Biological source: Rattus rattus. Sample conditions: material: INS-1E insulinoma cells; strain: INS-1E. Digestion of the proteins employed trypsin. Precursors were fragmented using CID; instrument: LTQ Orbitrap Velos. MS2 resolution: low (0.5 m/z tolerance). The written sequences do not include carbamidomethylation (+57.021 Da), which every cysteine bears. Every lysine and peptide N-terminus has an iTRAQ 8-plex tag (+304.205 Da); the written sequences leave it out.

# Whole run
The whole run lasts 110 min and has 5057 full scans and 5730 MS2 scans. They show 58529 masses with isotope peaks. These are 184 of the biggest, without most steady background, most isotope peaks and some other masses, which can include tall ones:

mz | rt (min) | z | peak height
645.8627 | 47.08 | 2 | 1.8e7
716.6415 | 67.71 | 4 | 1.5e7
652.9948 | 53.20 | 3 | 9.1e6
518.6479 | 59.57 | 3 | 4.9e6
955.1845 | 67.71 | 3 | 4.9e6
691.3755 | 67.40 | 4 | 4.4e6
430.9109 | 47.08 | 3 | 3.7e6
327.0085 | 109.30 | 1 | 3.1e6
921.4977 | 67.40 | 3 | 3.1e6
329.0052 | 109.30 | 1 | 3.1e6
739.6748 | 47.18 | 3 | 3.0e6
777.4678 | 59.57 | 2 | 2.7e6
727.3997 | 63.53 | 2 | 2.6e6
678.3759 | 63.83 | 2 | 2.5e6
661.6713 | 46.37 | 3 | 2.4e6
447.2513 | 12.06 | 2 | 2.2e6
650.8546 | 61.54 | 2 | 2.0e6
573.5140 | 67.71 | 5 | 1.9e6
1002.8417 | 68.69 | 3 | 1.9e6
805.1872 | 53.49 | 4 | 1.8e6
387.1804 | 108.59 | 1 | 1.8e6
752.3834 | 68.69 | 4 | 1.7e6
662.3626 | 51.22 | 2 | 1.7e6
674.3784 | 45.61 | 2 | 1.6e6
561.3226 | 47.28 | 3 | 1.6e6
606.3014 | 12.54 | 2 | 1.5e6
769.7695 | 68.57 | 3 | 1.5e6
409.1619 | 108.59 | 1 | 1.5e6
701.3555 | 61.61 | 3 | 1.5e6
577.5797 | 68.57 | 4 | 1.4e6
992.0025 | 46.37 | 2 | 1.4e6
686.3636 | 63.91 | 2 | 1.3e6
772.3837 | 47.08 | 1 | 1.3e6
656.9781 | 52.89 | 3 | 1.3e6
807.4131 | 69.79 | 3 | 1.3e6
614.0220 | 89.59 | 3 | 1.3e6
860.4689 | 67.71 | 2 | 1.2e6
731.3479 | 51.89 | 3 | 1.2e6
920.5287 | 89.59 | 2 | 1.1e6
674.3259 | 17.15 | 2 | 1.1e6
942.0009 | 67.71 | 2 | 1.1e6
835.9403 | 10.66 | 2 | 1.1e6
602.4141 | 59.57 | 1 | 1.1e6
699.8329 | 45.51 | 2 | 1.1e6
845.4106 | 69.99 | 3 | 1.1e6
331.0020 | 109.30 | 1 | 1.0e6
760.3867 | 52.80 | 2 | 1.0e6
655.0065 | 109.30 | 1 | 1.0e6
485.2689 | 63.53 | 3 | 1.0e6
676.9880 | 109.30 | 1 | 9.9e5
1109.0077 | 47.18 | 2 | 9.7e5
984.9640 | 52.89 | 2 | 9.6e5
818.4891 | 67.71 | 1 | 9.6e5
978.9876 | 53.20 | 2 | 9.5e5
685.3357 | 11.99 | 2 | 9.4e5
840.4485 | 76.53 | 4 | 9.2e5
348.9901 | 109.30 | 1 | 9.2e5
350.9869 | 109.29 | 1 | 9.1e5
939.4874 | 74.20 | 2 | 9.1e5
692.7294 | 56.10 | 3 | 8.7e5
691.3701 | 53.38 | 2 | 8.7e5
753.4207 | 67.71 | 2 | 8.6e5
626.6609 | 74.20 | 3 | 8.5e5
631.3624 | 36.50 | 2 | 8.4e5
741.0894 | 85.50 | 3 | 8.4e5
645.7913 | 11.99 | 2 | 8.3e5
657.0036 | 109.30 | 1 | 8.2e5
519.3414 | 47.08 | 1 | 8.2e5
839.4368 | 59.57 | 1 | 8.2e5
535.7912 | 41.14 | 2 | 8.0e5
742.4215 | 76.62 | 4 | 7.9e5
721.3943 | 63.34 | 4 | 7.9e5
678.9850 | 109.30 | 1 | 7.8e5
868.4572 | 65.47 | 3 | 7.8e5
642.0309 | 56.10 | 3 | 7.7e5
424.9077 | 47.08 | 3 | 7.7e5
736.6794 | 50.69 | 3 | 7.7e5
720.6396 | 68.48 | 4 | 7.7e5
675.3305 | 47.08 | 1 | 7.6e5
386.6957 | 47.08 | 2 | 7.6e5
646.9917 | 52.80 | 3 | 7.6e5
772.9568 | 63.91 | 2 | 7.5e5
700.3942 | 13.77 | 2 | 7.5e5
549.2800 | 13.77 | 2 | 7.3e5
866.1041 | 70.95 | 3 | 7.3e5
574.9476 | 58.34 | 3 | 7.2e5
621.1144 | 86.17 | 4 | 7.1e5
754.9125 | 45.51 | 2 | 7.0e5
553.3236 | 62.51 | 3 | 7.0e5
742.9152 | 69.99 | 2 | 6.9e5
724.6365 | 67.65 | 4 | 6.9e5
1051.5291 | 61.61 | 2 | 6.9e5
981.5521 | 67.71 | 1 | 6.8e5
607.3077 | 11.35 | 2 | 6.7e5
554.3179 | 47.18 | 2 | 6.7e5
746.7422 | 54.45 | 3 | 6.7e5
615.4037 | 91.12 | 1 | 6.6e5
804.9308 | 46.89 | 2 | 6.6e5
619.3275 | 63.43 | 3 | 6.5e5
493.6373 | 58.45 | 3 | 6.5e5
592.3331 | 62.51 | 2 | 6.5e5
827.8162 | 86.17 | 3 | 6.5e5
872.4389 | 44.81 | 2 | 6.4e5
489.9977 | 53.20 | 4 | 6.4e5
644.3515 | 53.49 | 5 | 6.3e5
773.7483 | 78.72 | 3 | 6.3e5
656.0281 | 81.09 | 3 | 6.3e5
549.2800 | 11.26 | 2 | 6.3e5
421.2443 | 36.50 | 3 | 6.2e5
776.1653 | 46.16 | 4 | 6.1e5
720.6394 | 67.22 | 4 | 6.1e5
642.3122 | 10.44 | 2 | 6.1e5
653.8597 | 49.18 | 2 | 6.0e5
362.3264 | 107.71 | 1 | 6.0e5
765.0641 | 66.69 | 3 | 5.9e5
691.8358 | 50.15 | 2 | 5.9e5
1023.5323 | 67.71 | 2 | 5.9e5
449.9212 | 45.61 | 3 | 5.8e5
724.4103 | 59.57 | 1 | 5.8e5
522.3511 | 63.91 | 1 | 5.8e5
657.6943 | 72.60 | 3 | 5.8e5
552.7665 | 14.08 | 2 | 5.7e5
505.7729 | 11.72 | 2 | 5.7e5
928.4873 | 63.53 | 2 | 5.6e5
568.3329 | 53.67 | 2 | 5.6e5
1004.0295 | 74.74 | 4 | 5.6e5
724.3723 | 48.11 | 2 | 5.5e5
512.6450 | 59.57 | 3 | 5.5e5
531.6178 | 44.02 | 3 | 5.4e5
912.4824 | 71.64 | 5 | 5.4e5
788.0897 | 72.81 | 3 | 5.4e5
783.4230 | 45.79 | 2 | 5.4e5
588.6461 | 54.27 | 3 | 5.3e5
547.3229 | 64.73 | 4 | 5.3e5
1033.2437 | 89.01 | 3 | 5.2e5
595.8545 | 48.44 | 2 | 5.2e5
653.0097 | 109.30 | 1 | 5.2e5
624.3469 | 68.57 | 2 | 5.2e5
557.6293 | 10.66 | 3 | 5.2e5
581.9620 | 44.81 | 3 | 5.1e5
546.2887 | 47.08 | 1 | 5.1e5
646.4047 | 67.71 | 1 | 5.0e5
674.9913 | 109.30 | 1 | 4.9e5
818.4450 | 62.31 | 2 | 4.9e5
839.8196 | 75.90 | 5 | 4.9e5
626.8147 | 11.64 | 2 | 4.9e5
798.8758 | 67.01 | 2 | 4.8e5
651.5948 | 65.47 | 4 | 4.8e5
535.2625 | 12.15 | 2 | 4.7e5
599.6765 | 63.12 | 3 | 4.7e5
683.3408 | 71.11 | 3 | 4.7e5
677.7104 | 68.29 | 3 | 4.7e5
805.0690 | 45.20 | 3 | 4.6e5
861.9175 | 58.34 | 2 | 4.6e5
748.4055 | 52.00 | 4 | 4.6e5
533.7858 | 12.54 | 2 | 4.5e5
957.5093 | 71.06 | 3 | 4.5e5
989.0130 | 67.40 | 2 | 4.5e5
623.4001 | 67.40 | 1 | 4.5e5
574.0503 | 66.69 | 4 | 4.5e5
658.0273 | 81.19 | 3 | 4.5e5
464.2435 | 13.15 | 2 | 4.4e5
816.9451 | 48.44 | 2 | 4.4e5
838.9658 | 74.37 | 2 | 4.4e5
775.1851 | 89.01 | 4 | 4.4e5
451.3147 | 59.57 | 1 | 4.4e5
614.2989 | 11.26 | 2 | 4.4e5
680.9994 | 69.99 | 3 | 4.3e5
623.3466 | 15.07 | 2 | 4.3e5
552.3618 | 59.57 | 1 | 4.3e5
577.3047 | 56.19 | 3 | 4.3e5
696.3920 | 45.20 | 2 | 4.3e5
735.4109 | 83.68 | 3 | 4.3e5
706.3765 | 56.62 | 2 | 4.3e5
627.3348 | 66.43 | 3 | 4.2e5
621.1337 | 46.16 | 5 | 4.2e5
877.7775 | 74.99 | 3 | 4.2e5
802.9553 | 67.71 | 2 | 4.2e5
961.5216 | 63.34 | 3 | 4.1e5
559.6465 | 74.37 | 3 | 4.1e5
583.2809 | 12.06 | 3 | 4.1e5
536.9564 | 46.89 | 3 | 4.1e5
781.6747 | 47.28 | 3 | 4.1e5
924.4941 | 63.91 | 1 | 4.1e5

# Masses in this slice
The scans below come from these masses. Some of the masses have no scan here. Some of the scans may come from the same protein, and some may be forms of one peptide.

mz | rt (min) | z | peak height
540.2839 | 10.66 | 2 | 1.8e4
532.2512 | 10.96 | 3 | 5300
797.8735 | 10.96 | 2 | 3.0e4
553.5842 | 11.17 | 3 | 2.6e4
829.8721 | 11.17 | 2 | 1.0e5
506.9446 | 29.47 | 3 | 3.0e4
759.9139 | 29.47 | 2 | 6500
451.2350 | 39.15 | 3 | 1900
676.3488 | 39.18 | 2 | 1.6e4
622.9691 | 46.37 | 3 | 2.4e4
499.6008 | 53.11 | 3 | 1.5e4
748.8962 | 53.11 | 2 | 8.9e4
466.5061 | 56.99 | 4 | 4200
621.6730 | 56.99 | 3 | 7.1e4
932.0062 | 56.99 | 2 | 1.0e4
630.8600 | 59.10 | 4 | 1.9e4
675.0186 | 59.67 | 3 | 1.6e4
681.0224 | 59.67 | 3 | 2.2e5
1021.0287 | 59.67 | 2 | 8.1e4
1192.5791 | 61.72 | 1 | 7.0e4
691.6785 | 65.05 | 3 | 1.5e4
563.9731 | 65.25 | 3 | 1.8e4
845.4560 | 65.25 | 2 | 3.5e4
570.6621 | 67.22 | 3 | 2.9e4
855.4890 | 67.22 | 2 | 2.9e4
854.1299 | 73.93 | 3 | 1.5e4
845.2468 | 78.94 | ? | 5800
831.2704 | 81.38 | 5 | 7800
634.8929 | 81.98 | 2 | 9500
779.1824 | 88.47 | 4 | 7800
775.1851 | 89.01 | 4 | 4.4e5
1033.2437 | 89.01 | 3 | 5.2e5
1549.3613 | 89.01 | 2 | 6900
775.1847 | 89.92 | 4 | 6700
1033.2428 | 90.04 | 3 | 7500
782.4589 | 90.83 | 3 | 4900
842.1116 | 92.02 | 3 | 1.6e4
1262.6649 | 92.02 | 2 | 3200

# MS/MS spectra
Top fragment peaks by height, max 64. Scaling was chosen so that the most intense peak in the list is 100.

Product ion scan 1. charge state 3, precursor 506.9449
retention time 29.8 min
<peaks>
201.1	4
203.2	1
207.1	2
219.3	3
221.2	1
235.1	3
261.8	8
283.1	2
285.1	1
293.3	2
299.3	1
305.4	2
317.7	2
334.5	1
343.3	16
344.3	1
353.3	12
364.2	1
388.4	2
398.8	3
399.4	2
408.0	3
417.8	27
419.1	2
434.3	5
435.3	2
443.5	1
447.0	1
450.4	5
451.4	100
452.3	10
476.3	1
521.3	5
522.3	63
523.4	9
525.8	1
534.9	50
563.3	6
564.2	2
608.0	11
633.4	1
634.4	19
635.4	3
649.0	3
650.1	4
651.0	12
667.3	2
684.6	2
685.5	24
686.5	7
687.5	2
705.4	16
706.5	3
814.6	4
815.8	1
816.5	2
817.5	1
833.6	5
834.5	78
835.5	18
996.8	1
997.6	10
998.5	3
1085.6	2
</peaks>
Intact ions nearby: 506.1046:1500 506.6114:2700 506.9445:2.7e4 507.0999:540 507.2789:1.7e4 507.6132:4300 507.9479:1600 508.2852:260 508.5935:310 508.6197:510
Sequences that fit:
1) EEAAEYAK (99%)
Fragment ions: {"261.8": "y2++", "343.3": "y3++", "353.3": "b4++", "398.8": "y4-H2O++", "408.0": "y4++", "417.8": "b5++", "451.4": "y1", "452.3": "y1 isotope", "522.3": "y2", "523.4": "y2 isotope", "534.9": "b7++", "563.3": "b2", "564.2": "b2 isotope", "634.4": "b3", "635.4": "b3 isotope", "685.5": "y3", "686.5": "y3 isotope", "705.4": "b4", "706.5": "b4 isotope", "814.6": "y4", "816.5": "b5-H2O", "817.5": "b5-H2O isotope", "834.5": "b5", "835.5": "b5 isotope", "997.6": "b6", "998.5": "b6 isotope", "1085.6": "y7"}

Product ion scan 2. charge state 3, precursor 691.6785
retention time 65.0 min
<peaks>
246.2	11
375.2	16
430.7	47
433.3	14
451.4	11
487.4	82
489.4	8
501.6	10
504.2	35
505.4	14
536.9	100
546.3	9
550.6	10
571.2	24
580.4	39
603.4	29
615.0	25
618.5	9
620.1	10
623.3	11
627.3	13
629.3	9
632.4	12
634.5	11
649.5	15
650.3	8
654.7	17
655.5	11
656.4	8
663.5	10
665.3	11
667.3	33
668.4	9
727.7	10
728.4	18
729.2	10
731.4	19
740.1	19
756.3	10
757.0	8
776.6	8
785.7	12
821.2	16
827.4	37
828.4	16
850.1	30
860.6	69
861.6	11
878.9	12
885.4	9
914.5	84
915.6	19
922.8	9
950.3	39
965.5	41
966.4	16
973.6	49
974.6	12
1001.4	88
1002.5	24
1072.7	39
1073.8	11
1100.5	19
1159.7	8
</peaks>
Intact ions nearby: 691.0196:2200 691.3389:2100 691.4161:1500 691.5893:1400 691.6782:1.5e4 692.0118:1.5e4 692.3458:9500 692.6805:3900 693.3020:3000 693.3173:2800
Sequences that fit:
1) QAVQELVSSCYEEAR (99%)
Fragment ions: {"246.2": "y2", "375.2": "y3", "430.7": "b5++", "433.3": "b1", "501.6": "y8++", "504.2": "y4", "505.4": "y4 isotope", "536.9": "b7++", "550.6": "y9++", "580.4": "b8++", "603.4": "b3", "615.0": "b9-H2O++", "667.3": "y5", "668.4": "y5 isotope", "731.4": "b4", "785.7": "b11++ or y13++", "821.2": "y14++", "827.4": "y6", "828.4": "y6 isotope", "850.1": "b12++", "860.6": "b5", "861.6": "b5 isotope", "914.5": "b13++ or y7", "950.3": "b14++", "973.6": "b6", "974.6": "b6 isotope", "1001.4": "y8", "1002.5": "y8 isotope", "1072.7": "b7", "1073.8": "b7 isotope", "1100.5": "y9", "1159.7": "b8"}

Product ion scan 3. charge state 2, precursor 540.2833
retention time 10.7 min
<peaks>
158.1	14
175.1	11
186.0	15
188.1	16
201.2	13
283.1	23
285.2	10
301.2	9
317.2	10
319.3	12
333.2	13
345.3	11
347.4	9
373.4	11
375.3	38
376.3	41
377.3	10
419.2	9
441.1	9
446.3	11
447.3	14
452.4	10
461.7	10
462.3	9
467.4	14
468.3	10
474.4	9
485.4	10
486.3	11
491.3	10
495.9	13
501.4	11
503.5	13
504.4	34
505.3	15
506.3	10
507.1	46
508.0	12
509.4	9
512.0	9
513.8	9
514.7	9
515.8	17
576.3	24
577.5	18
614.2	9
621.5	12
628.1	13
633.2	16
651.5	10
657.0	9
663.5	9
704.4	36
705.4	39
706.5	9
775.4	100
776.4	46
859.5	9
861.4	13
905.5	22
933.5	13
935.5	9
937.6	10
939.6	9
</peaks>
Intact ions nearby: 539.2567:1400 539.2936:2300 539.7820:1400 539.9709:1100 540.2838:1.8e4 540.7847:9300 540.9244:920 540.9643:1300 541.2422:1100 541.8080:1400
Sequences that fit:
1) AAEEAER (99%)
Fragment ions: {"158.1": "y1-NH3", "175.1": "y1", "317.2": "y5++", "375.3": "y3", "376.3": "b1", "377.3": "b1 isotope", "419.2": "a2", "447.3": "b2", "486.3": "y4-H2O", "504.4": "y4", "505.3": "y4 isotope", "576.3": "b3", "633.2": "y5", "704.4": "y6", "705.4": "b4", "706.5": "b4 isotope", "905.5": "b6"}

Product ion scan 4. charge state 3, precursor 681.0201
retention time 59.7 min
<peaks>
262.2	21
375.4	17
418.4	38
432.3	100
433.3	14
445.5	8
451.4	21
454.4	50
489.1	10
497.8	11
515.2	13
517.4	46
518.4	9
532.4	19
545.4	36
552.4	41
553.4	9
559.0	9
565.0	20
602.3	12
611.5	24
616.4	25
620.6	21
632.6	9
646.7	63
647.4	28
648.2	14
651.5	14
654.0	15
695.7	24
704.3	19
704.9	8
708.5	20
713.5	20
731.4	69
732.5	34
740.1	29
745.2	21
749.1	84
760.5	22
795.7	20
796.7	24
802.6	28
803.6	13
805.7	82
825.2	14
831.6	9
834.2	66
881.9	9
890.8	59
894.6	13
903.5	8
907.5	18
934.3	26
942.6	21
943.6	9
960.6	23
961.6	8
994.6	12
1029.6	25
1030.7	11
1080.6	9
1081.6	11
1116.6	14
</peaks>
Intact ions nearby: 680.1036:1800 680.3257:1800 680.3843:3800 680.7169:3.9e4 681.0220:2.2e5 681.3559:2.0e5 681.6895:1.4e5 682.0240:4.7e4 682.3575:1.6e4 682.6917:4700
Sequences that fit:
1) LVENM[Oxidation]SSGTADALGLSR (99%)
Fragment ions: {"262.2": "y2", "375.4": "y3", "418.4": "b1", "432.3": "y4", "433.3": "y4 isotope", "454.4": "b5++", "517.4": "b2", "518.4": "b2 isotope", "545.4": "y5", "611.5": "b9-H2O++", "616.4": "y6", "620.6": "b9++", "713.5": "b11++ or y7-H2O", "731.4": "y7", "732.5": "y7 isotope", "740.1": "b12-H2O++", "749.1": "b12++", "760.5": "b4", "796.7": "b13-H2O++", "802.6": "y8", "803.6": "y8 isotope", "805.7": "b13++", "825.2": "b14-H2O++", "834.2": "b14++", "890.8": "b15++", "903.5": "y9", "907.5": "b5", "934.3": "b16++", "960.6": "y10", "961.6": "y10 isotope", "994.6": "b6", "1029.6": "y11-H2O", "1030.7": "y11-H2O isotope", "1081.6": "b7"}

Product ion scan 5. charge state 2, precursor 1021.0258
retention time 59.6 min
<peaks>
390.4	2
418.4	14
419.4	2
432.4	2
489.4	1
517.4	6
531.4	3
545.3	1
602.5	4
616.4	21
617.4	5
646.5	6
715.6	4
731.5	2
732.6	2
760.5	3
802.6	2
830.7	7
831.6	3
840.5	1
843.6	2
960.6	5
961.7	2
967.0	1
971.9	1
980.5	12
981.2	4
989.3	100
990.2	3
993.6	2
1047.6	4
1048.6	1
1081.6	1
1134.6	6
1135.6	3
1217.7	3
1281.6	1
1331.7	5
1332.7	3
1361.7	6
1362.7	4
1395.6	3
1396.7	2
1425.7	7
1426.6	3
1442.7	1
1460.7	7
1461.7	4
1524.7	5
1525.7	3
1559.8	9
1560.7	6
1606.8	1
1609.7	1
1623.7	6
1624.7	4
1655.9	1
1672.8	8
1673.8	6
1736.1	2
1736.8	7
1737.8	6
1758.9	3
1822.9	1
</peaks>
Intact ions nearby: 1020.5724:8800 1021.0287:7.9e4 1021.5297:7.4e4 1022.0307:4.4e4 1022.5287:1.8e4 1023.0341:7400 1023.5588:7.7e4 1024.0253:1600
Same neutral mass as scan 4, at another charge and at about the same time. Recurring here: scan 4's b1, b2, b4, b7, y4, y6, y7 and y10.
Sequences that fit:
1) LVENM[Oxidation]SSGTADALGLSR (99%)
Fragment ions: {"390.4": "a1", "418.4": "b1", "419.4": "b1 isotope", "432.4": "y4", "489.4": "a2", "517.4": "b2", "616.4": "y6", "617.4": "y6 isotope", "646.5": "b3", "731.5": "y7", "760.5": "b4", "960.6": "y10", "961.7": "y10 isotope", "1047.6": "y11", "1048.6": "y11 isotope", "1081.6": "b7", "1134.6": "y12", "1135.6": "y12 isotope", "1395.6": "y14", "1396.7": "y14 isotope", "1425.7": "b11", "1426.6": "b11 isotope", "1524.7": "y15", "1525.7": "y15 isotope", "1623.7": "y16", "1624.7": "y16 isotope"}

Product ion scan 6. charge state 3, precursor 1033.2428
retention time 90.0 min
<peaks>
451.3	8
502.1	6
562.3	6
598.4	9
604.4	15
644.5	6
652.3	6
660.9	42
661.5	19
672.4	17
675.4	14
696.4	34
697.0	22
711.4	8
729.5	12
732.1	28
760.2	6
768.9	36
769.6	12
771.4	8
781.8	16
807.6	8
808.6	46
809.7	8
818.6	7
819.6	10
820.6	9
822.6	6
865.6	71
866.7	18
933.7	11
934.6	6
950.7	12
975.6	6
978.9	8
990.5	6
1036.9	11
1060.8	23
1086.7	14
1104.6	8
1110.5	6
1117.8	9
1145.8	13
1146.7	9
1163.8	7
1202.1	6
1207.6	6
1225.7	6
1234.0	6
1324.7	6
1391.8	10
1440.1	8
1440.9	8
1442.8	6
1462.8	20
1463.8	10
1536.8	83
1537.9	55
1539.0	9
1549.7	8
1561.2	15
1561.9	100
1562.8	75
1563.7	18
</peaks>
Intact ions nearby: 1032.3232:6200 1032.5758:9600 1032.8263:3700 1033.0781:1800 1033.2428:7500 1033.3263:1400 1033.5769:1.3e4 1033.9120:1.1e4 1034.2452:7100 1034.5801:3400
Sequences that fit:
1) QEIFQEQLAAVPEFQGLGPLFK (99%)
Fragment ions: {"451.3": "y1", "562.3": "b2", "598.4": "y2", "604.4": "b7++", "660.9": "b8++", "675.4": "b3", "696.4": "b9++", "711.4": "y3", "732.1": "b10++", "768.9": "y11++", "781.8": "b11++", "808.6": "y4", "809.7": "y4 isotope", "818.6": "y12++", "822.6": "b4", "865.6": "y5", "866.7": "y5 isotope", "950.7": "b5", "1060.8": "b16++", "1145.8": "b18++ or y8-H2O", "1163.8": "y8", "1207.6": "b7", "1391.8": "b9", "1462.8": "b10", "1463.8": "b10 isotope", "1536.8": "y11", "1537.9": "y11 isotope", "1561.9": "b11", "1562.8": "b11 isotope"}

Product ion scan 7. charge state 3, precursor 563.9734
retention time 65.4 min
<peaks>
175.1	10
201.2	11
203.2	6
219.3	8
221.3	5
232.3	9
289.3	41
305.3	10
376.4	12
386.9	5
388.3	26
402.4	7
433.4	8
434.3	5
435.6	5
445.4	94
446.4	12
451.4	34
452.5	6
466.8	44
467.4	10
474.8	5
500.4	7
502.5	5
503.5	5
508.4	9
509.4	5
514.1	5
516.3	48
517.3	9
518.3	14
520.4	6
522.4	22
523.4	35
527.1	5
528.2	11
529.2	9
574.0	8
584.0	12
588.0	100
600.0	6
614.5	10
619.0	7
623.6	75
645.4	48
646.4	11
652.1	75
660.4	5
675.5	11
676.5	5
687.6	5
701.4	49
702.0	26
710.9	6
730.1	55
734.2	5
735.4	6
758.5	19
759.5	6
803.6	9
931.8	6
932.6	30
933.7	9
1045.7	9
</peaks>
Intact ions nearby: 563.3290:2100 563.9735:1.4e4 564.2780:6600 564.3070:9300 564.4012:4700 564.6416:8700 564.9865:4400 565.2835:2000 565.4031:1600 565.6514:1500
Sequences that fit:
1) AGLEQELEAGVGGR (99%)
Fragment ions: {"175.1": "y1", "232.3": "y2", "289.3": "y3", "376.4": "b1", "388.3": "y4", "433.4": "b2", "445.4": "y5", "446.4": "y5 isotope", "508.4": "y10++", "516.3": "y6", "517.3": "y6 isotope", "523.4": "b7++", "588.0": "b8++", "614.5": "b9-H2O++", "623.6": "b9++", "645.4": "y7", "646.4": "y7 isotope", "652.1": "b10++", "675.5": "b4", "676.5": "b4 isotope", "701.4": "b11++", "730.1": "b12++", "758.5": "y8", "759.5": "y8 isotope", "803.6": "b5", "932.6": "b6", "933.7": "b6 isotope", "1045.7": "b7"}

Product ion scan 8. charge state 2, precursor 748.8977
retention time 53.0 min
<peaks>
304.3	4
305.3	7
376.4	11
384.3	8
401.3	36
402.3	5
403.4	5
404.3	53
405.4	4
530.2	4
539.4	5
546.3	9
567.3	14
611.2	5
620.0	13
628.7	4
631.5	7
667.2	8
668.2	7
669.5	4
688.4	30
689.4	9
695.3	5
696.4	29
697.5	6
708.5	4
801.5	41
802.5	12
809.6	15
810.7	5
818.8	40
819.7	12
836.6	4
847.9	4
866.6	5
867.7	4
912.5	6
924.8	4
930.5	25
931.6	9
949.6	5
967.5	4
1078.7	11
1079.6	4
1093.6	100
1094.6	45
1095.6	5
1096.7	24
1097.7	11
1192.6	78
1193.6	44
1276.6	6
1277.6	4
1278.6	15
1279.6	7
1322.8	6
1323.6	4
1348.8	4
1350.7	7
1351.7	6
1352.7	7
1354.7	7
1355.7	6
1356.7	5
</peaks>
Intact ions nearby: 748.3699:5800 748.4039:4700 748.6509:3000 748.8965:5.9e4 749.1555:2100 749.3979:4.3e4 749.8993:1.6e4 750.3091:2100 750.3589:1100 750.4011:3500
Sequences that fit:
1) VYELGTEPER (99%)
Fragment ions: {"304.3": "y2", "376.4": "a1", "384.3": "y3-NH3", "401.3": "y3", "402.3": "y3 isotope", "404.3": "b1", "405.4": "b1 isotope", "530.2": "y4", "539.4": "a2", "567.3": "b2", "631.5": "y5", "688.4": "y6", "689.4": "y6 isotope", "696.4": "b3", "697.5": "b3 isotope", "801.5": "y7", "802.5": "y7 isotope", "809.6": "b4", "810.7": "b4 isotope", "866.6": "b5", "912.5": "y8-H2O", "930.5": "y8", "931.6": "y8 isotope", "949.6": "b6-H2O", "967.5": "b6", "1078.7": "b7-H2O", "1079.6": "b7-H2O isotope", "1093.6": "y9", "1094.6": "y9 isotope", "1096.7": "b7", "1097.7": "b7 isotope", "1322.8": "b9", "1323.6": "b9 isotope"}

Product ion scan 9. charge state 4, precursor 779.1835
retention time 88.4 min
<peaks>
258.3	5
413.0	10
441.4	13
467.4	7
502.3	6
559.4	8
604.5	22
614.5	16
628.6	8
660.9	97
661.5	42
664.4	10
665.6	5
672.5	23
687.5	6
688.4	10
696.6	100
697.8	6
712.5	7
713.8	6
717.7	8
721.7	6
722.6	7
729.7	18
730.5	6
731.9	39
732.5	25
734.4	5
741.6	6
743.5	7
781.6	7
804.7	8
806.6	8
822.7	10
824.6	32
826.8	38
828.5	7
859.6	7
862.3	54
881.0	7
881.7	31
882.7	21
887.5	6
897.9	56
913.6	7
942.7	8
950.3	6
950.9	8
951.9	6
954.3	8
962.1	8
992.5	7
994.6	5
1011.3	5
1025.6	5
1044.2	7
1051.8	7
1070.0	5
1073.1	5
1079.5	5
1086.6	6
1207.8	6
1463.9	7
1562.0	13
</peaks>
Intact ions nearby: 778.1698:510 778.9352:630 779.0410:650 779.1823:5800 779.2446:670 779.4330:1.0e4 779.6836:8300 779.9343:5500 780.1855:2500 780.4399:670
Relative to scan 6, the neutral mass is about 16.00 Da heavier. Recurring here: that scan's b4, b7, b7++, b8++, b9++, b11 and b11++. Shifted by that mass, divided by the ion's charge: that scan's y4 to 824.6, y5 to 881.7, y12++ to 826.8.
Sequences that fit:
1) QEIFQEQLAAVPEFQGLGP[Oxidation]LFK (55%)
Fragment ions: {"413.0": "y4++", "441.4": "y5++", "604.5": "b7++", "660.9": "b8++", "664.4": "y9++", "696.6": "b9++", "781.6": "b11++", "806.6": "y4-H2O", "822.7": "b4", "824.6": "y4", "826.8": "y12++", "862.3": "y13++", "881.7": "y5", "882.7": "y5 isotope", "897.9": "y14++", "954.3": "y15++", "994.6": "y6", "1051.8": "y7", "1207.8": "b7", "1562.0": "b11"}

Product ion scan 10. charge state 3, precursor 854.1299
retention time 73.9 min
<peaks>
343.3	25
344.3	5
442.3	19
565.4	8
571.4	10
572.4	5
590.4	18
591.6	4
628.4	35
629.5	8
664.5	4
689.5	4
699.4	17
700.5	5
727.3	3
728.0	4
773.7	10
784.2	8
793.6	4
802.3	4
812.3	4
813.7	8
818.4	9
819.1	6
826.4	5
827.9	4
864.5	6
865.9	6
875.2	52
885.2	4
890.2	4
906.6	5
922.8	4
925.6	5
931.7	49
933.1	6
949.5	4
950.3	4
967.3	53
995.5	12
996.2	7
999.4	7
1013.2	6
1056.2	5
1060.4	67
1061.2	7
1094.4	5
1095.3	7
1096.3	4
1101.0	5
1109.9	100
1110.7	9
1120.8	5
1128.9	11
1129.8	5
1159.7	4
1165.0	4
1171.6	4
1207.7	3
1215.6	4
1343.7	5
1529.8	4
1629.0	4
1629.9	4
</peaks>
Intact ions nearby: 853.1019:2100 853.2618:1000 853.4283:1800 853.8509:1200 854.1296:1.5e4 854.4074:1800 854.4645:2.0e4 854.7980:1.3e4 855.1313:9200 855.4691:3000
Sequences that fit:
1) TALPTSGSSTGELELLAGEVPAR (99%)
Fragment ions: {"343.3": "y3", "442.3": "y4", "571.4": "y5", "590.4": "b3", "591.6": "b3 isotope", "628.4": "y6", "629.5": "y6 isotope", "699.4": "y7", "700.5": "y7 isotope", "728.0": "y14++", "812.3": "y8", "818.4": "b14++", "875.2": "b15++", "925.6": "y9", "931.7": "b16++", "967.3": "b17++", "995.5": "b18++", "1060.4": "b19++", "1109.9": "b20++", "1207.7": "b10", "1629.0": "y16", "1629.9": "y16 isotope"}

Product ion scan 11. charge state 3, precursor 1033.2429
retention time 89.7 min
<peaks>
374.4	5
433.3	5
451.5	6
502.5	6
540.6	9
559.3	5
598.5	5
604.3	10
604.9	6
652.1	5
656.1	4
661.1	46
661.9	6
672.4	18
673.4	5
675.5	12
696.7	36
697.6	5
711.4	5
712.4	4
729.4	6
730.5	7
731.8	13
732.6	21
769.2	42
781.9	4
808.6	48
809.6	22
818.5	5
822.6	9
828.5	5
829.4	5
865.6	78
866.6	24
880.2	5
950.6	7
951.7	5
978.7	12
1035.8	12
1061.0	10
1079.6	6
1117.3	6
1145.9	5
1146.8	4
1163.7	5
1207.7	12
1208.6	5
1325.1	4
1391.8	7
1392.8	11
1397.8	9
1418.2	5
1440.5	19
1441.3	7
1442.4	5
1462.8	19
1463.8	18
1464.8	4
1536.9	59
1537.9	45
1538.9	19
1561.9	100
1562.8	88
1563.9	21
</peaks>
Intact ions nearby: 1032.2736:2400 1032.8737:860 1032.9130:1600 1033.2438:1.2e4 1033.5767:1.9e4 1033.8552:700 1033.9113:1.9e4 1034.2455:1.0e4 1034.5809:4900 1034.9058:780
The same precursor as scan 6 and at about the same time. The peaks in common include that scan's y1, y2, y4, y5, y8, y11, y11++ and y12++.
Sequences that fit:
1) QEIFQEQLAAVPEFQGLGPLFK (99%)
Fragment ions: {"451.5": "y1", "540.6": "b6++", "598.5": "y2", "604.3": "b7++", "656.1": "y9++", "661.1": "b8++", "675.5": "b3", "696.7": "b9++", "769.2": "y11++", "808.6": "y4", "809.6": "y4 isotope", "818.5": "y12++", "822.6": "b4", "865.6": "y5", "866.6": "y5 isotope", "950.6": "b5", "951.7": "b5 isotope", "978.7": "y6", "1035.8": "y7", "1061.0": "b16++", "1079.6": "b6", "1117.3": "b17++", "1163.7": "y8", "1207.7": "b7", "1208.6": "b7 isotope", "1391.8": "b9", "1462.8": "b10", "1463.8": "b10 isotope", "1536.9": "y11", "1537.9": "y11 isotope", "1561.9": "b11", "1562.8": "b11 isotope"}

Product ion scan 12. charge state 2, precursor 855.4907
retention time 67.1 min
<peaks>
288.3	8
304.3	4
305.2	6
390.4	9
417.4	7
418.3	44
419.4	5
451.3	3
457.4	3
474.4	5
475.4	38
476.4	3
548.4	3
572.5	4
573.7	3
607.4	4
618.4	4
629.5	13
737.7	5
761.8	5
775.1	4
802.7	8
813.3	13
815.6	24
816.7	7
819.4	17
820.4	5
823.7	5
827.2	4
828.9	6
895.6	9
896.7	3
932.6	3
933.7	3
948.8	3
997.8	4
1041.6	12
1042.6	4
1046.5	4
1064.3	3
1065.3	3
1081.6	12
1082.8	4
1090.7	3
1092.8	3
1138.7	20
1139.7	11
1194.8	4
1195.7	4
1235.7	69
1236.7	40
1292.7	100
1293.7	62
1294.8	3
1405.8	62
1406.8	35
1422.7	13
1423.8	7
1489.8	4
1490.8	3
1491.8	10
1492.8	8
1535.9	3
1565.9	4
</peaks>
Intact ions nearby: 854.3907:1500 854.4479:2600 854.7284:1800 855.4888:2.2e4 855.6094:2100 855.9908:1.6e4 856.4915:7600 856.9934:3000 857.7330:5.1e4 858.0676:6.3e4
Sequences that fit:
1) LGPPPEGELVELR (99%)
Fragment ions: {"288.3": "y2", "390.4": "a1", "417.4": "y3", "418.3": "b1", "419.4": "b1 isotope", "457.4": "b2-H2O", "475.4": "b2", "476.4": "b2 isotope", "572.5": "b3", "618.4": "y11++", "629.5": "y5", "815.6": "y7", "816.7": "y7 isotope", "895.6": "b6", "896.7": "b6 isotope", "1041.6": "y9", "1042.6": "y9 isotope", "1081.6": "b8", "1082.8": "b8 isotope", "1138.7": "y10", "1139.7": "y10 isotope", "1194.8": "b9", "1235.7": "y11", "1236.7": "y11 isotope", "1292.7": "y12", "1293.7": "y12 isotope", "1422.7": "b11", "1423.8": "b11 isotope", "1535.9": "b12"}

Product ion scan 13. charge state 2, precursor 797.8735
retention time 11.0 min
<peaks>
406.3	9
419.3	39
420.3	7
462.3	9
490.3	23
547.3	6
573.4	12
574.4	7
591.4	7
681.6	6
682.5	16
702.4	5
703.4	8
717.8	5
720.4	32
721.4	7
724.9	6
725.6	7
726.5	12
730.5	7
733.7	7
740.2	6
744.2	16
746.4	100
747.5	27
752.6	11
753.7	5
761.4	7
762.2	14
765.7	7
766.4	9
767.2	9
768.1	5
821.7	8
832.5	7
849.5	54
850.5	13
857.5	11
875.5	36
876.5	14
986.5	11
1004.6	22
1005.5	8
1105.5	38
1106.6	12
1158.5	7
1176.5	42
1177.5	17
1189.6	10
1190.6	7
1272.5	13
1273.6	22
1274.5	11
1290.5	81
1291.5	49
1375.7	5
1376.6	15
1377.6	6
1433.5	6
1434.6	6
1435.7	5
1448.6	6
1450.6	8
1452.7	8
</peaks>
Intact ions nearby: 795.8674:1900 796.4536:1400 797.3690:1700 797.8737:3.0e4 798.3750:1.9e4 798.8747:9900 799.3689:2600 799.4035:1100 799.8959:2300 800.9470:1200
Sequences that fit:
1) NATEEPNECAR (99%)
Fragment ions: {"406.3": "y3", "419.3": "b1", "420.3": "b1 isotope", "462.3": "a2", "490.3": "b2", "573.4": "b3-H2O", "591.4": "b3", "702.4": "b4-H2O", "703.4": "b4-NH3", "720.4": "b4", "721.4": "b4 isotope", "746.4": "y6", "747.5": "y6 isotope", "832.5": "b5-NH3", "849.5": "b5", "850.5": "b5 isotope", "857.5": "y7-H2O", "875.5": "y7", "876.5": "y7 isotope", "986.5": "y8-H2O", "1004.6": "y8", "1005.5": "y8 isotope", "1105.5": "y9", "1106.6": "y9 isotope", "1158.5": "y10-H2O", "1176.5": "y10", "1177.5": "y10 isotope", "1189.6": "b8", "1190.6": "b8 isotope"}

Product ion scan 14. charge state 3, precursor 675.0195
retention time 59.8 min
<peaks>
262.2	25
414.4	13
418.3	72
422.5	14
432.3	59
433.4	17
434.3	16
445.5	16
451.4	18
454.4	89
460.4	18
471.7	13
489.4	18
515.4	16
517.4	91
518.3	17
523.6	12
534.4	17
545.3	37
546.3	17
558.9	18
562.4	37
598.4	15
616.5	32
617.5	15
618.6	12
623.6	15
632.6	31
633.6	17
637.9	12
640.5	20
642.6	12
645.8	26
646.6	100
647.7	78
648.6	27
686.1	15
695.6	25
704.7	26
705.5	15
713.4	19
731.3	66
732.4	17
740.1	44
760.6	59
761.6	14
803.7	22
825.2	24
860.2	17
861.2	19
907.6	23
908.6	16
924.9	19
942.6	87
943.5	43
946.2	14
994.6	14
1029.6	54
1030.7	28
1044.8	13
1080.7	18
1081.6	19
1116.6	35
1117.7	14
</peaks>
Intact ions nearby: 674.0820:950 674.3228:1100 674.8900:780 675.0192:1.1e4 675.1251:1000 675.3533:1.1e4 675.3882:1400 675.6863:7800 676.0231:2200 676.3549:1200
Against scan 5, the neutral mass is about 18.00 Da lighter. The peaks in common include scan 5's b1, b2, b3, b4, b7, y4, y6 and y7. Shifted by that mass: scan 5's y10 to 942.6, y11 to 1029.6, y12 to 1116.6.
Sequences that fit:
1) LVENM[Oxidation]SSGT[Dehydrated]ADALGLSR (70%)
2) LVENM[Oxidation]SSGTAD[Dehydrated]ALGLSR (15%)
The site of the modification is ambiguous.
Fragment ions, taking the likeliest candidate: {"262.2": "y2", "414.4": "y4-H2O", "418.3": "b1", "432.3": "y4", "433.4": "y4 isotope", "471.7": "y10++", "489.4": "a2", "515.4": "y11++", "517.4": "b2", "518.3": "b2 isotope", "545.3": "y5", "546.3": "y5 isotope", "558.9": "y12++", "598.4": "y6-H2O", "616.5": "y6", "617.5": "y6 isotope", "632.6": "y13++", "646.6": "b3", "704.7": "b11++", "713.4": "y7-H2O", "731.3": "y7", "732.4": "y7 isotope", "740.1": "b12++", "760.6": "b4", "761.6": "b4 isotope", "803.7": "y16++", "825.2": "b14++", "907.6": "b5", "908.6": "b5 isotope", "924.9": "b16++", "942.6": "y10", "943.5": "y10 isotope", "994.6": "b6", "1029.6": "y11", "1030.7": "y11 isotope", "1081.6": "b7", "1116.6": "y12", "1117.7": "y12 isotope"}

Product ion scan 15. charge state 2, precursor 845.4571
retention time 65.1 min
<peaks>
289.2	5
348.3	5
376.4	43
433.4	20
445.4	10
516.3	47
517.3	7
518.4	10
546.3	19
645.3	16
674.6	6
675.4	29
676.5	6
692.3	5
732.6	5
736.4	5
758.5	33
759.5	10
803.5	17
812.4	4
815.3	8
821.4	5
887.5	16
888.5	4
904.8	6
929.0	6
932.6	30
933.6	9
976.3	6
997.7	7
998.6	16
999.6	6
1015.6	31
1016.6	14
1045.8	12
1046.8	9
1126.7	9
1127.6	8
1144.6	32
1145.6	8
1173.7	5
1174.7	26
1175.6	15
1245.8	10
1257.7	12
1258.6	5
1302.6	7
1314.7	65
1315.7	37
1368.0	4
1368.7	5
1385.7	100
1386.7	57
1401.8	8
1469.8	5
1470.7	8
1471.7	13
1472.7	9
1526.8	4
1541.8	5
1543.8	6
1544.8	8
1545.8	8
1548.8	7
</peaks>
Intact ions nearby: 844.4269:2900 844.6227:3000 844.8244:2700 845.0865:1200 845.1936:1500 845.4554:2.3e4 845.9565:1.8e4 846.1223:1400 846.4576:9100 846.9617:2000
The same neutral mass as scan 7, at another charge and at about the same time. Recurring here: that scan's b5, b6, b7, y3, y5, y6, y7 and y8.
Sequences that fit:
1) AGLEQELEAGVGGR (99%)
Fragment ions: {"289.2": "y3", "348.3": "a1", "376.4": "b1", "433.4": "b2", "445.4": "y5", "516.3": "y6", "517.3": "y6 isotope", "518.4": "a3", "546.3": "b3", "645.3": "y7", "675.4": "b4", "676.5": "b4 isotope", "758.5": "y8", "759.5": "y8 isotope", "803.5": "b5", "887.5": "y9", "888.5": "y9 isotope", "932.6": "b6", "933.6": "b6 isotope", "998.6": "y10-NH3", "999.6": "y10-NH3 isotope", "1015.6": "y10", "1016.6": "y10 isotope", "1045.8": "b7", "1046.8": "b7 isotope", "1144.6": "y11", "1145.6": "y11 isotope", "1174.7": "b8", "1175.6": "b8 isotope", "1245.8": "b9", "1257.7": "y12", "1258.6": "y12 isotope", "1302.6": "b10", "1314.7": "y13", "1315.7": "y13 isotope", "1401.8": "b11"}

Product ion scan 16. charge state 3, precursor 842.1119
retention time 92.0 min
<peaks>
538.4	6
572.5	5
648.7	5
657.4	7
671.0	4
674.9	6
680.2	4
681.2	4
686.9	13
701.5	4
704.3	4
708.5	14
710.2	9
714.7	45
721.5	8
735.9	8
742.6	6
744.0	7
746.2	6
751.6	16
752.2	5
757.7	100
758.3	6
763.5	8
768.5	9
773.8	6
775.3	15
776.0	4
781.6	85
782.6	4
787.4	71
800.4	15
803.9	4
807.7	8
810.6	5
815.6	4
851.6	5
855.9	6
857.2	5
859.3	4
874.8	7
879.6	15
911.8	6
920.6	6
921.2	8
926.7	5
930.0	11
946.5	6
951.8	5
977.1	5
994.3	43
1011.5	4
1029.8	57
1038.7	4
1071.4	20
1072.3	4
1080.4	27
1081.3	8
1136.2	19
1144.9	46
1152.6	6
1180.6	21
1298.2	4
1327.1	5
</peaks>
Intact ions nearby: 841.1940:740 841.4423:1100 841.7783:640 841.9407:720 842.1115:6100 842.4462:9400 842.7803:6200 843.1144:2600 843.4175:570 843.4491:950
Sequences that fit:
1) ILYLINQGEHLGTTEATEAF (99%)
Fragment ions: {"538.4": "y5", "768.5": "y7", "800.4": "b11++", "807.7": "b4", "920.6": "b5", "930.0": "b14++", "994.3": "b15++", "1029.8": "b16++", "1080.4": "b17++", "1144.9": "b18++", "1180.6": "b19++"}

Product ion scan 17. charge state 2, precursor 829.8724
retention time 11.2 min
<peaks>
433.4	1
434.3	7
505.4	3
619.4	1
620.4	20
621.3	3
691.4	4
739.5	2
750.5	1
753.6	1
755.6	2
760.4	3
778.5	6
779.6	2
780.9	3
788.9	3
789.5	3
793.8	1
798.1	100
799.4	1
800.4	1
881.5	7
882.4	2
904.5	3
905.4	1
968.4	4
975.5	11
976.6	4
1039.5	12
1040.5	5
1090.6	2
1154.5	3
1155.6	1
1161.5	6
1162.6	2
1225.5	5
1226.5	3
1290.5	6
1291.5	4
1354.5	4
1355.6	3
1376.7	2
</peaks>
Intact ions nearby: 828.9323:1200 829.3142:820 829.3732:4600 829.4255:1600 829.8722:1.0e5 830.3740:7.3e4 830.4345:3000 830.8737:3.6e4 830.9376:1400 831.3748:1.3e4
Sequences that fit:
1) EADASPSSAGM[Oxidation]CR (90%)
Fragment ions: {"434.3": "b1", "505.4": "b2", "620.4": "b3", "621.3": "b3 isotope", "691.4": "b4", "760.4": "b5-H2O", "778.5": "b5", "779.6": "b5 isotope", "881.5": "y8", "882.4": "y8 isotope", "968.4": "y9", "1039.5": "y10", "1040.5": "y10 isotope", "1154.5": "y11", "1155.6": "y11 isotope", "1225.5": "y12", "1226.5": "y12 isotope"}

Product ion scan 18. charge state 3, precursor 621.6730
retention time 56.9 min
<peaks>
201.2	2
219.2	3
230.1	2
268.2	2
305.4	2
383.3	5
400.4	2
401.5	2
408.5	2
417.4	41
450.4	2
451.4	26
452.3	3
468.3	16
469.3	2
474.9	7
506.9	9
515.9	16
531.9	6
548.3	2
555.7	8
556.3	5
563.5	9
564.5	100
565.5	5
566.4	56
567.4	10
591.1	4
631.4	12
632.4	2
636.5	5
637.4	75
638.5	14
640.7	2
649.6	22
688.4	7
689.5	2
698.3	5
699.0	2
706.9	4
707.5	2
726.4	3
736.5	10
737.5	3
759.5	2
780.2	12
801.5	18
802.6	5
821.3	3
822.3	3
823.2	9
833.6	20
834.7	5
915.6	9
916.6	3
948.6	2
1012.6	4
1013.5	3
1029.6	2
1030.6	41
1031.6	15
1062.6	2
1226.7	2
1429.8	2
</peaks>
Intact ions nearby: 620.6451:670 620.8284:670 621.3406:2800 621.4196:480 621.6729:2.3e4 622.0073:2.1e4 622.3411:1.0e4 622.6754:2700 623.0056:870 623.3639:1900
Sequences that fit:
1) YYGINDPVADK (99%)
Fragment ions: {"408.5": "y5-H2O++", "417.4": "y5++", "451.4": "y1", "452.3": "y1 isotope", "468.3": "b1", "469.3": "b1 isotope", "474.9": "y6++", "506.9": "b6-H2O++", "515.9": "b6++", "531.9": "y7++", "564.5": "b7++", "566.4": "y2", "567.4": "y2 isotope", "631.4": "b2", "632.4": "b2 isotope", "637.4": "y3", "638.5": "y3 isotope", "649.6": "b9++", "688.4": "b3", "706.9": "b10++", "736.5": "y4", "737.5": "y4 isotope", "801.5": "b4", "802.6": "b4 isotope", "833.6": "y5", "834.7": "y5 isotope", "915.6": "b5", "916.6": "b5 isotope", "948.6": "y6", "1012.6": "b6-H2O", "1030.6": "b6", "1031.6": "b6 isotope", "1062.6": "y7", "1226.7": "b8"}

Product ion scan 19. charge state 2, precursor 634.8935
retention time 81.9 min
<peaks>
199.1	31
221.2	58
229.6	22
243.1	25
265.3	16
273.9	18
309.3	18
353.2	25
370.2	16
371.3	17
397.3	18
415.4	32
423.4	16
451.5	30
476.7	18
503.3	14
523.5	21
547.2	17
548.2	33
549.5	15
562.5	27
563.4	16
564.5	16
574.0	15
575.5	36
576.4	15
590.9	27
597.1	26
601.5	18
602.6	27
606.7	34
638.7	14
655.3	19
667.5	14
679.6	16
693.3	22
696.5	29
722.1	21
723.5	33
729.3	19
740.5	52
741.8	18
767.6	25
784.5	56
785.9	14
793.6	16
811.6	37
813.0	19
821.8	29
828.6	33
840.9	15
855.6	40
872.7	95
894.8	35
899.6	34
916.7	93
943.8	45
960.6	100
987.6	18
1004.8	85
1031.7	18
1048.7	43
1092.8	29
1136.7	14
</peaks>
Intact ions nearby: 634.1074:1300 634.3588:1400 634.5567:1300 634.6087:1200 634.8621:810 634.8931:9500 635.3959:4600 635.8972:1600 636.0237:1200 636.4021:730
Sequences that fit: unassigned

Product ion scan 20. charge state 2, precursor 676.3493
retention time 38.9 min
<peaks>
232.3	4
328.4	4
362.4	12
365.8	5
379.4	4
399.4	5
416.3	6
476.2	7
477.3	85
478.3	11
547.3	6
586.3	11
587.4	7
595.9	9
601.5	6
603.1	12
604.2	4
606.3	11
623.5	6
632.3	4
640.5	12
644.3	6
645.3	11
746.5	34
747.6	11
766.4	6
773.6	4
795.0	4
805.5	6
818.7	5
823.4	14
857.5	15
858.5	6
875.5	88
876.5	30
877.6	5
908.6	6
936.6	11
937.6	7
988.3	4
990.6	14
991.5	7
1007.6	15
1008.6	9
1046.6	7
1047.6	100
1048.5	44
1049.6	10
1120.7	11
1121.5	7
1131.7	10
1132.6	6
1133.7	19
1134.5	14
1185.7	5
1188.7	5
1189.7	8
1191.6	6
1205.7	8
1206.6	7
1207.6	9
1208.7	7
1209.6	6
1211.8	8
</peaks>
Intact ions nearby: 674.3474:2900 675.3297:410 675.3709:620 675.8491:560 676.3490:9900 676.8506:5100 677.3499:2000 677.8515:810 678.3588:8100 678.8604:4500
Sequences that fit:
1) GDECGLALGR (99%)
Fragment ions: {"232.3": "y2", "328.4": "y3-NH3", "362.4": "b1", "399.4": "y4-NH3", "416.3": "y4", "477.3": "b2", "478.3": "b2 isotope", "586.3": "y6", "606.3": "b3", "746.5": "y7", "747.6": "y7 isotope", "766.4": "b4", "805.5": "b5-H2O", "823.4": "b5", "857.5": "y8-H2O", "875.5": "y8", "876.5": "y8 isotope", "908.6": "a6", "936.6": "b6", "937.6": "b6 isotope", "990.6": "y9", "991.5": "y9 isotope", "1007.6": "b7", "1008.6": "b7 isotope", "1120.7": "b8"}

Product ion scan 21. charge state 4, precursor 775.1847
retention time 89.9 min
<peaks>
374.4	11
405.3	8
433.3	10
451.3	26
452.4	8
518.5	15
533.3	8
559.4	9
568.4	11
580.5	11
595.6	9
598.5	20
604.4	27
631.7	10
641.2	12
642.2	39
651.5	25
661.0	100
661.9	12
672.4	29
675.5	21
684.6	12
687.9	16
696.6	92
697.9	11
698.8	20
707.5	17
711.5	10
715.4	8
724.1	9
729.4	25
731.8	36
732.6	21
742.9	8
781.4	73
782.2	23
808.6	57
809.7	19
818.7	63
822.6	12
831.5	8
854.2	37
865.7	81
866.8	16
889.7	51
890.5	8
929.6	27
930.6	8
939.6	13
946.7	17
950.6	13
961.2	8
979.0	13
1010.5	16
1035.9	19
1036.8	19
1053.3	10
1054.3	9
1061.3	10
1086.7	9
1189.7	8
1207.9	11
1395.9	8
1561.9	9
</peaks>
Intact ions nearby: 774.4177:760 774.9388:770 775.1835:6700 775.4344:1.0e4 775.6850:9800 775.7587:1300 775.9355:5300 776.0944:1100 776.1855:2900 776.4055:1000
Same neutral mass as scan 11, at another charge and at about the same time. The peaks in common include scan 11's b9++, b11, y1, y2, y4, y5, y7 and y12++.
Sequences that fit:
1) QEIFQEQLAAVPEFQGLGPLFK (99%)
Fragment ions: {"433.3": "b1", "451.3": "y1", "452.4": "y1 isotope", "518.5": "y7++", "580.5": "y2-H2O", "598.5": "y2", "661.0": "b8++", "675.5": "b3", "696.6": "b9++", "711.5": "y3", "781.4": "b11++", "808.6": "y4", "809.7": "y4 isotope", "818.7": "y12++", "822.6": "b4", "854.2": "y13++", "865.7": "y5", "866.8": "y5 isotope", "889.7": "y14++", "950.6": "b5", "1010.5": "y16++", "1035.9": "y7", "1189.7": "b7-H2O", "1207.9": "b7", "1561.9": "b11"}

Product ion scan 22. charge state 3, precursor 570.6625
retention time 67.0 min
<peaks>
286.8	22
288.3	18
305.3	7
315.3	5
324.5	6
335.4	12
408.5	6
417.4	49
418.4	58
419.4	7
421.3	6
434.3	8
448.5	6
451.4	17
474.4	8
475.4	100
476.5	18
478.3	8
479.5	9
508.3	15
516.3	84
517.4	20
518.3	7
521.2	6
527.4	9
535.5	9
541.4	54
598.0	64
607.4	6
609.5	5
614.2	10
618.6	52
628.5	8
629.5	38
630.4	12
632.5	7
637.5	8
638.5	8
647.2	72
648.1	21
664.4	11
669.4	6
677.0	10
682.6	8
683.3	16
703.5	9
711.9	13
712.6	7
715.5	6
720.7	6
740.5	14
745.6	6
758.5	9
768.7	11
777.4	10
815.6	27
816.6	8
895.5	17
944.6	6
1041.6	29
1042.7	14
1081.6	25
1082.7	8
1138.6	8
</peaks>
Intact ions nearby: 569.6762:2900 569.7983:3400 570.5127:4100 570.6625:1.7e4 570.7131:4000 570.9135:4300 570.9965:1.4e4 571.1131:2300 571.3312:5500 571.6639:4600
Same neutral mass as scan 12, in a different charge state and at about the same time. Recurring here: that scan's b8, y2, y3, y5, y7, y9, y10 and y11++.
Sequences that fit:
1) LGPPPEGELVELR (99%)
Fragment ions: {"286.8": "b3++", "288.3": "y2", "315.3": "y5++", "335.4": "b4++", "408.5": "y7++", "417.4": "y3", "418.4": "b1", "419.4": "b1 isotope", "448.5": "b6++", "475.4": "b2", "476.5": "b2 isotope", "516.3": "y4", "517.4": "y4 isotope", "521.2": "y9++", "541.4": "b8++", "598.0": "b9++", "609.5": "y11-H2O++", "618.6": "y11++", "629.5": "y5", "630.4": "y5 isotope", "647.2": "y12++ or b10++", "669.4": "b4", "711.9": "b11++", "740.5": "y6-H2O", "758.5": "y6", "768.7": "b12++", "815.6": "y7", "816.6": "y7 isotope", "895.5": "b6", "944.6": "y8", "1041.6": "y9", "1042.7": "y9 isotope", "1081.6": "b8", "1082.7": "b8 isotope", "1138.6": "y10"}

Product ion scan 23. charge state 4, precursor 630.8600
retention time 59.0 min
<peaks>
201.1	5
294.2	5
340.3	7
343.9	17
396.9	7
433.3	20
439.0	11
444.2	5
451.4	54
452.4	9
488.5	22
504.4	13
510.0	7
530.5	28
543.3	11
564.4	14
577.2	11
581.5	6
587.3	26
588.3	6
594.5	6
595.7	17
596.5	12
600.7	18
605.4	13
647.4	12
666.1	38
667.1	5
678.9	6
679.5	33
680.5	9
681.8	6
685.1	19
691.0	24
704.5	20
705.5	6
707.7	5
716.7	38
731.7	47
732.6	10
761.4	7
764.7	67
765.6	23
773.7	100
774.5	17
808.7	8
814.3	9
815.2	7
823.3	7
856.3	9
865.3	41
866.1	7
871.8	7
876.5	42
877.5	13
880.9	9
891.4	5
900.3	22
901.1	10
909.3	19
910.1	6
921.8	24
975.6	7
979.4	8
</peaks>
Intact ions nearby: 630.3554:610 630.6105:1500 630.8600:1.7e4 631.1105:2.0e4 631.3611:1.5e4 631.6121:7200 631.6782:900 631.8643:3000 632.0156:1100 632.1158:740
Sequences that fit:
1) QATVGDVNTDRPGLLDLK (99%)
Fragment ions: {"340.3": "y3++", "396.9": "y4++", "433.3": "b1", "451.4": "y1", "452.4": "y1 isotope", "488.5": "b7++", "504.4": "b2", "530.5": "y7++", "564.4": "y2", "595.7": "b9++", "605.4": "b3", "666.1": "y9++", "679.5": "y3", "680.5": "y3 isotope", "704.5": "b4", "705.5": "b4 isotope", "716.7": "y10++", "731.7": "b11++", "761.4": "b5", "773.7": "y11++", "808.7": "b13++", "865.3": "b14++", "876.5": "b6", "877.5": "b6 isotope", "880.9": "y13++", "909.3": "y14++", "921.8": "b15++", "975.6": "b7", "979.4": "b16++"}

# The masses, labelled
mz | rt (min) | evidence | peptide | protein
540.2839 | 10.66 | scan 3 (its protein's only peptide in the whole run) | AAEEAER | Hgs (rests on one peptide)
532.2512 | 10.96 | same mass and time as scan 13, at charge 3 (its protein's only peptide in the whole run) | NATEEPNECAR | Ralgapa2 (rests on one peptide)
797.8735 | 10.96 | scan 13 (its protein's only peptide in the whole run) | NATEEPNECAR | Ralgapa2 (rests on one peptide)
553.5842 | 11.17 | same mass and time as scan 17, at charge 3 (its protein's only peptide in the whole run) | EADASPSSAGM[Oxidation]CR | Nup85 (rests on one peptide)
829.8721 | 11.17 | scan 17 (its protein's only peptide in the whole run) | EADASPSSAGM[Oxidation]CR | Nup85 (rests on one peptide)
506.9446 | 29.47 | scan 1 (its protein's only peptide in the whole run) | EEAAEYAK | Rps6 (rests on one peptide)
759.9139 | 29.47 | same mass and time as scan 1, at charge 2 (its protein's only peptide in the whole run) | EEAAEYAK | Rps6 (rests on one peptide)
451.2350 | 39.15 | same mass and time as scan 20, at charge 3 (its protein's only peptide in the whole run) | GDECGLALGR | Aldh18a1 (rests on one peptide)
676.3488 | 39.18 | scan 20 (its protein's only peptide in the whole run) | GDECGLALGR | Aldh18a1 (rests on one peptide)
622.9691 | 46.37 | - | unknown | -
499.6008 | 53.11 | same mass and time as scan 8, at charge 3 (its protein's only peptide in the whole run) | VYELGTEPER | Arid1b (rests on one peptide)
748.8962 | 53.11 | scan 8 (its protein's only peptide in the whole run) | VYELGTEPER | Arid1b (rests on one peptide)
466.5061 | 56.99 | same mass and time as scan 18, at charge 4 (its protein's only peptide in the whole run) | YYGINDPVADK | Rbm22 (rests on one peptide)
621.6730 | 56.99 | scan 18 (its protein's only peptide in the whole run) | YYGINDPVADK | Rbm22 (rests on one peptide)
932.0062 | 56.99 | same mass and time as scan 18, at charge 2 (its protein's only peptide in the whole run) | YYGINDPVADK | Rbm22 (rests on one peptide)
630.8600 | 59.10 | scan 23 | QATVGDVNTDRPGLLDLK | Dbi
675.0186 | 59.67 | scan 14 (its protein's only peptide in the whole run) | LVENM[Oxidation]SSGT[Dehydrated]ADALGLSR (site uncertain) | Pick1 (rests on one peptide)
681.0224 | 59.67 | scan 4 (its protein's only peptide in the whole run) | LVENM[Oxidation]SSGTADALGLSR | Pick1 (rests on one peptide)
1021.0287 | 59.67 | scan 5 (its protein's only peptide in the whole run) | LVENM[Oxidation]SSGTADALGLSR | Pick1 (rests on one peptide)
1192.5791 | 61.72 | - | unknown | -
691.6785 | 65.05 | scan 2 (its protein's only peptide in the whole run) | QAVQELVSSCYEEAR | Naglu (rests on one peptide)
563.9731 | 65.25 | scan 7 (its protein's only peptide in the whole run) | AGLEQELEAGVGGR | Prmt6 (rests on one peptide)
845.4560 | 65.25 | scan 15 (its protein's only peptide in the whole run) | AGLEQELEAGVGGR | Prmt6 (rests on one peptide)
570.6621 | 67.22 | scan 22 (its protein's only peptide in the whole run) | LGPPPEGELVELR | Kdm4b (rests on one peptide)
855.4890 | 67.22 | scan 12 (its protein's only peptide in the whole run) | LGPPPEGELVELR | Kdm4b (rests on one peptide)
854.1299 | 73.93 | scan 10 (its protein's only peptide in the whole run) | TALPTSGSSTGELELLAGEVPAR | Epn1 (rests on one peptide)
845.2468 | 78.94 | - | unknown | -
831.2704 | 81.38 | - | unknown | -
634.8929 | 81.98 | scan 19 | unknown | -
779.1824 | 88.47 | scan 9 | QEIFQEQLAAVPEFQGLGP[Oxidation]LFK (uncertain) | Copg1, if the peptide is right
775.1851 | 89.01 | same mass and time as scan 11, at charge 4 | QEIFQEQLAAVPEFQGLGPLFK | Copg1
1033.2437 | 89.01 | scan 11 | QEIFQEQLAAVPEFQGLGPLFK | Copg1
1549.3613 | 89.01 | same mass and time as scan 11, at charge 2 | QEIFQEQLAAVPEFQGLGPLFK | Copg1
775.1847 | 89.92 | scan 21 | QEIFQEQLAAVPEFQGLGPLFK | Copg1
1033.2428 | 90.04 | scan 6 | QEIFQEQLAAVPEFQGLGPLFK | Copg1
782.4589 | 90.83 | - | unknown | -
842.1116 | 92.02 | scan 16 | ILYLINQGEHLGTTEATEAF | Copg1
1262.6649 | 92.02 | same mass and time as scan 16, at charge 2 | ILYLINQGEHLGTTEATEAF | Copg1

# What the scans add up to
- Scans 6, 11, 16 and 21: 2 peptides of Coatomer subunit gamma-1 (Copg1, Q4AEF8, Rattus norvegicus). These scans cover residues 51-70 and 610-631 of its 874 residues. Scan 9 may belong here too.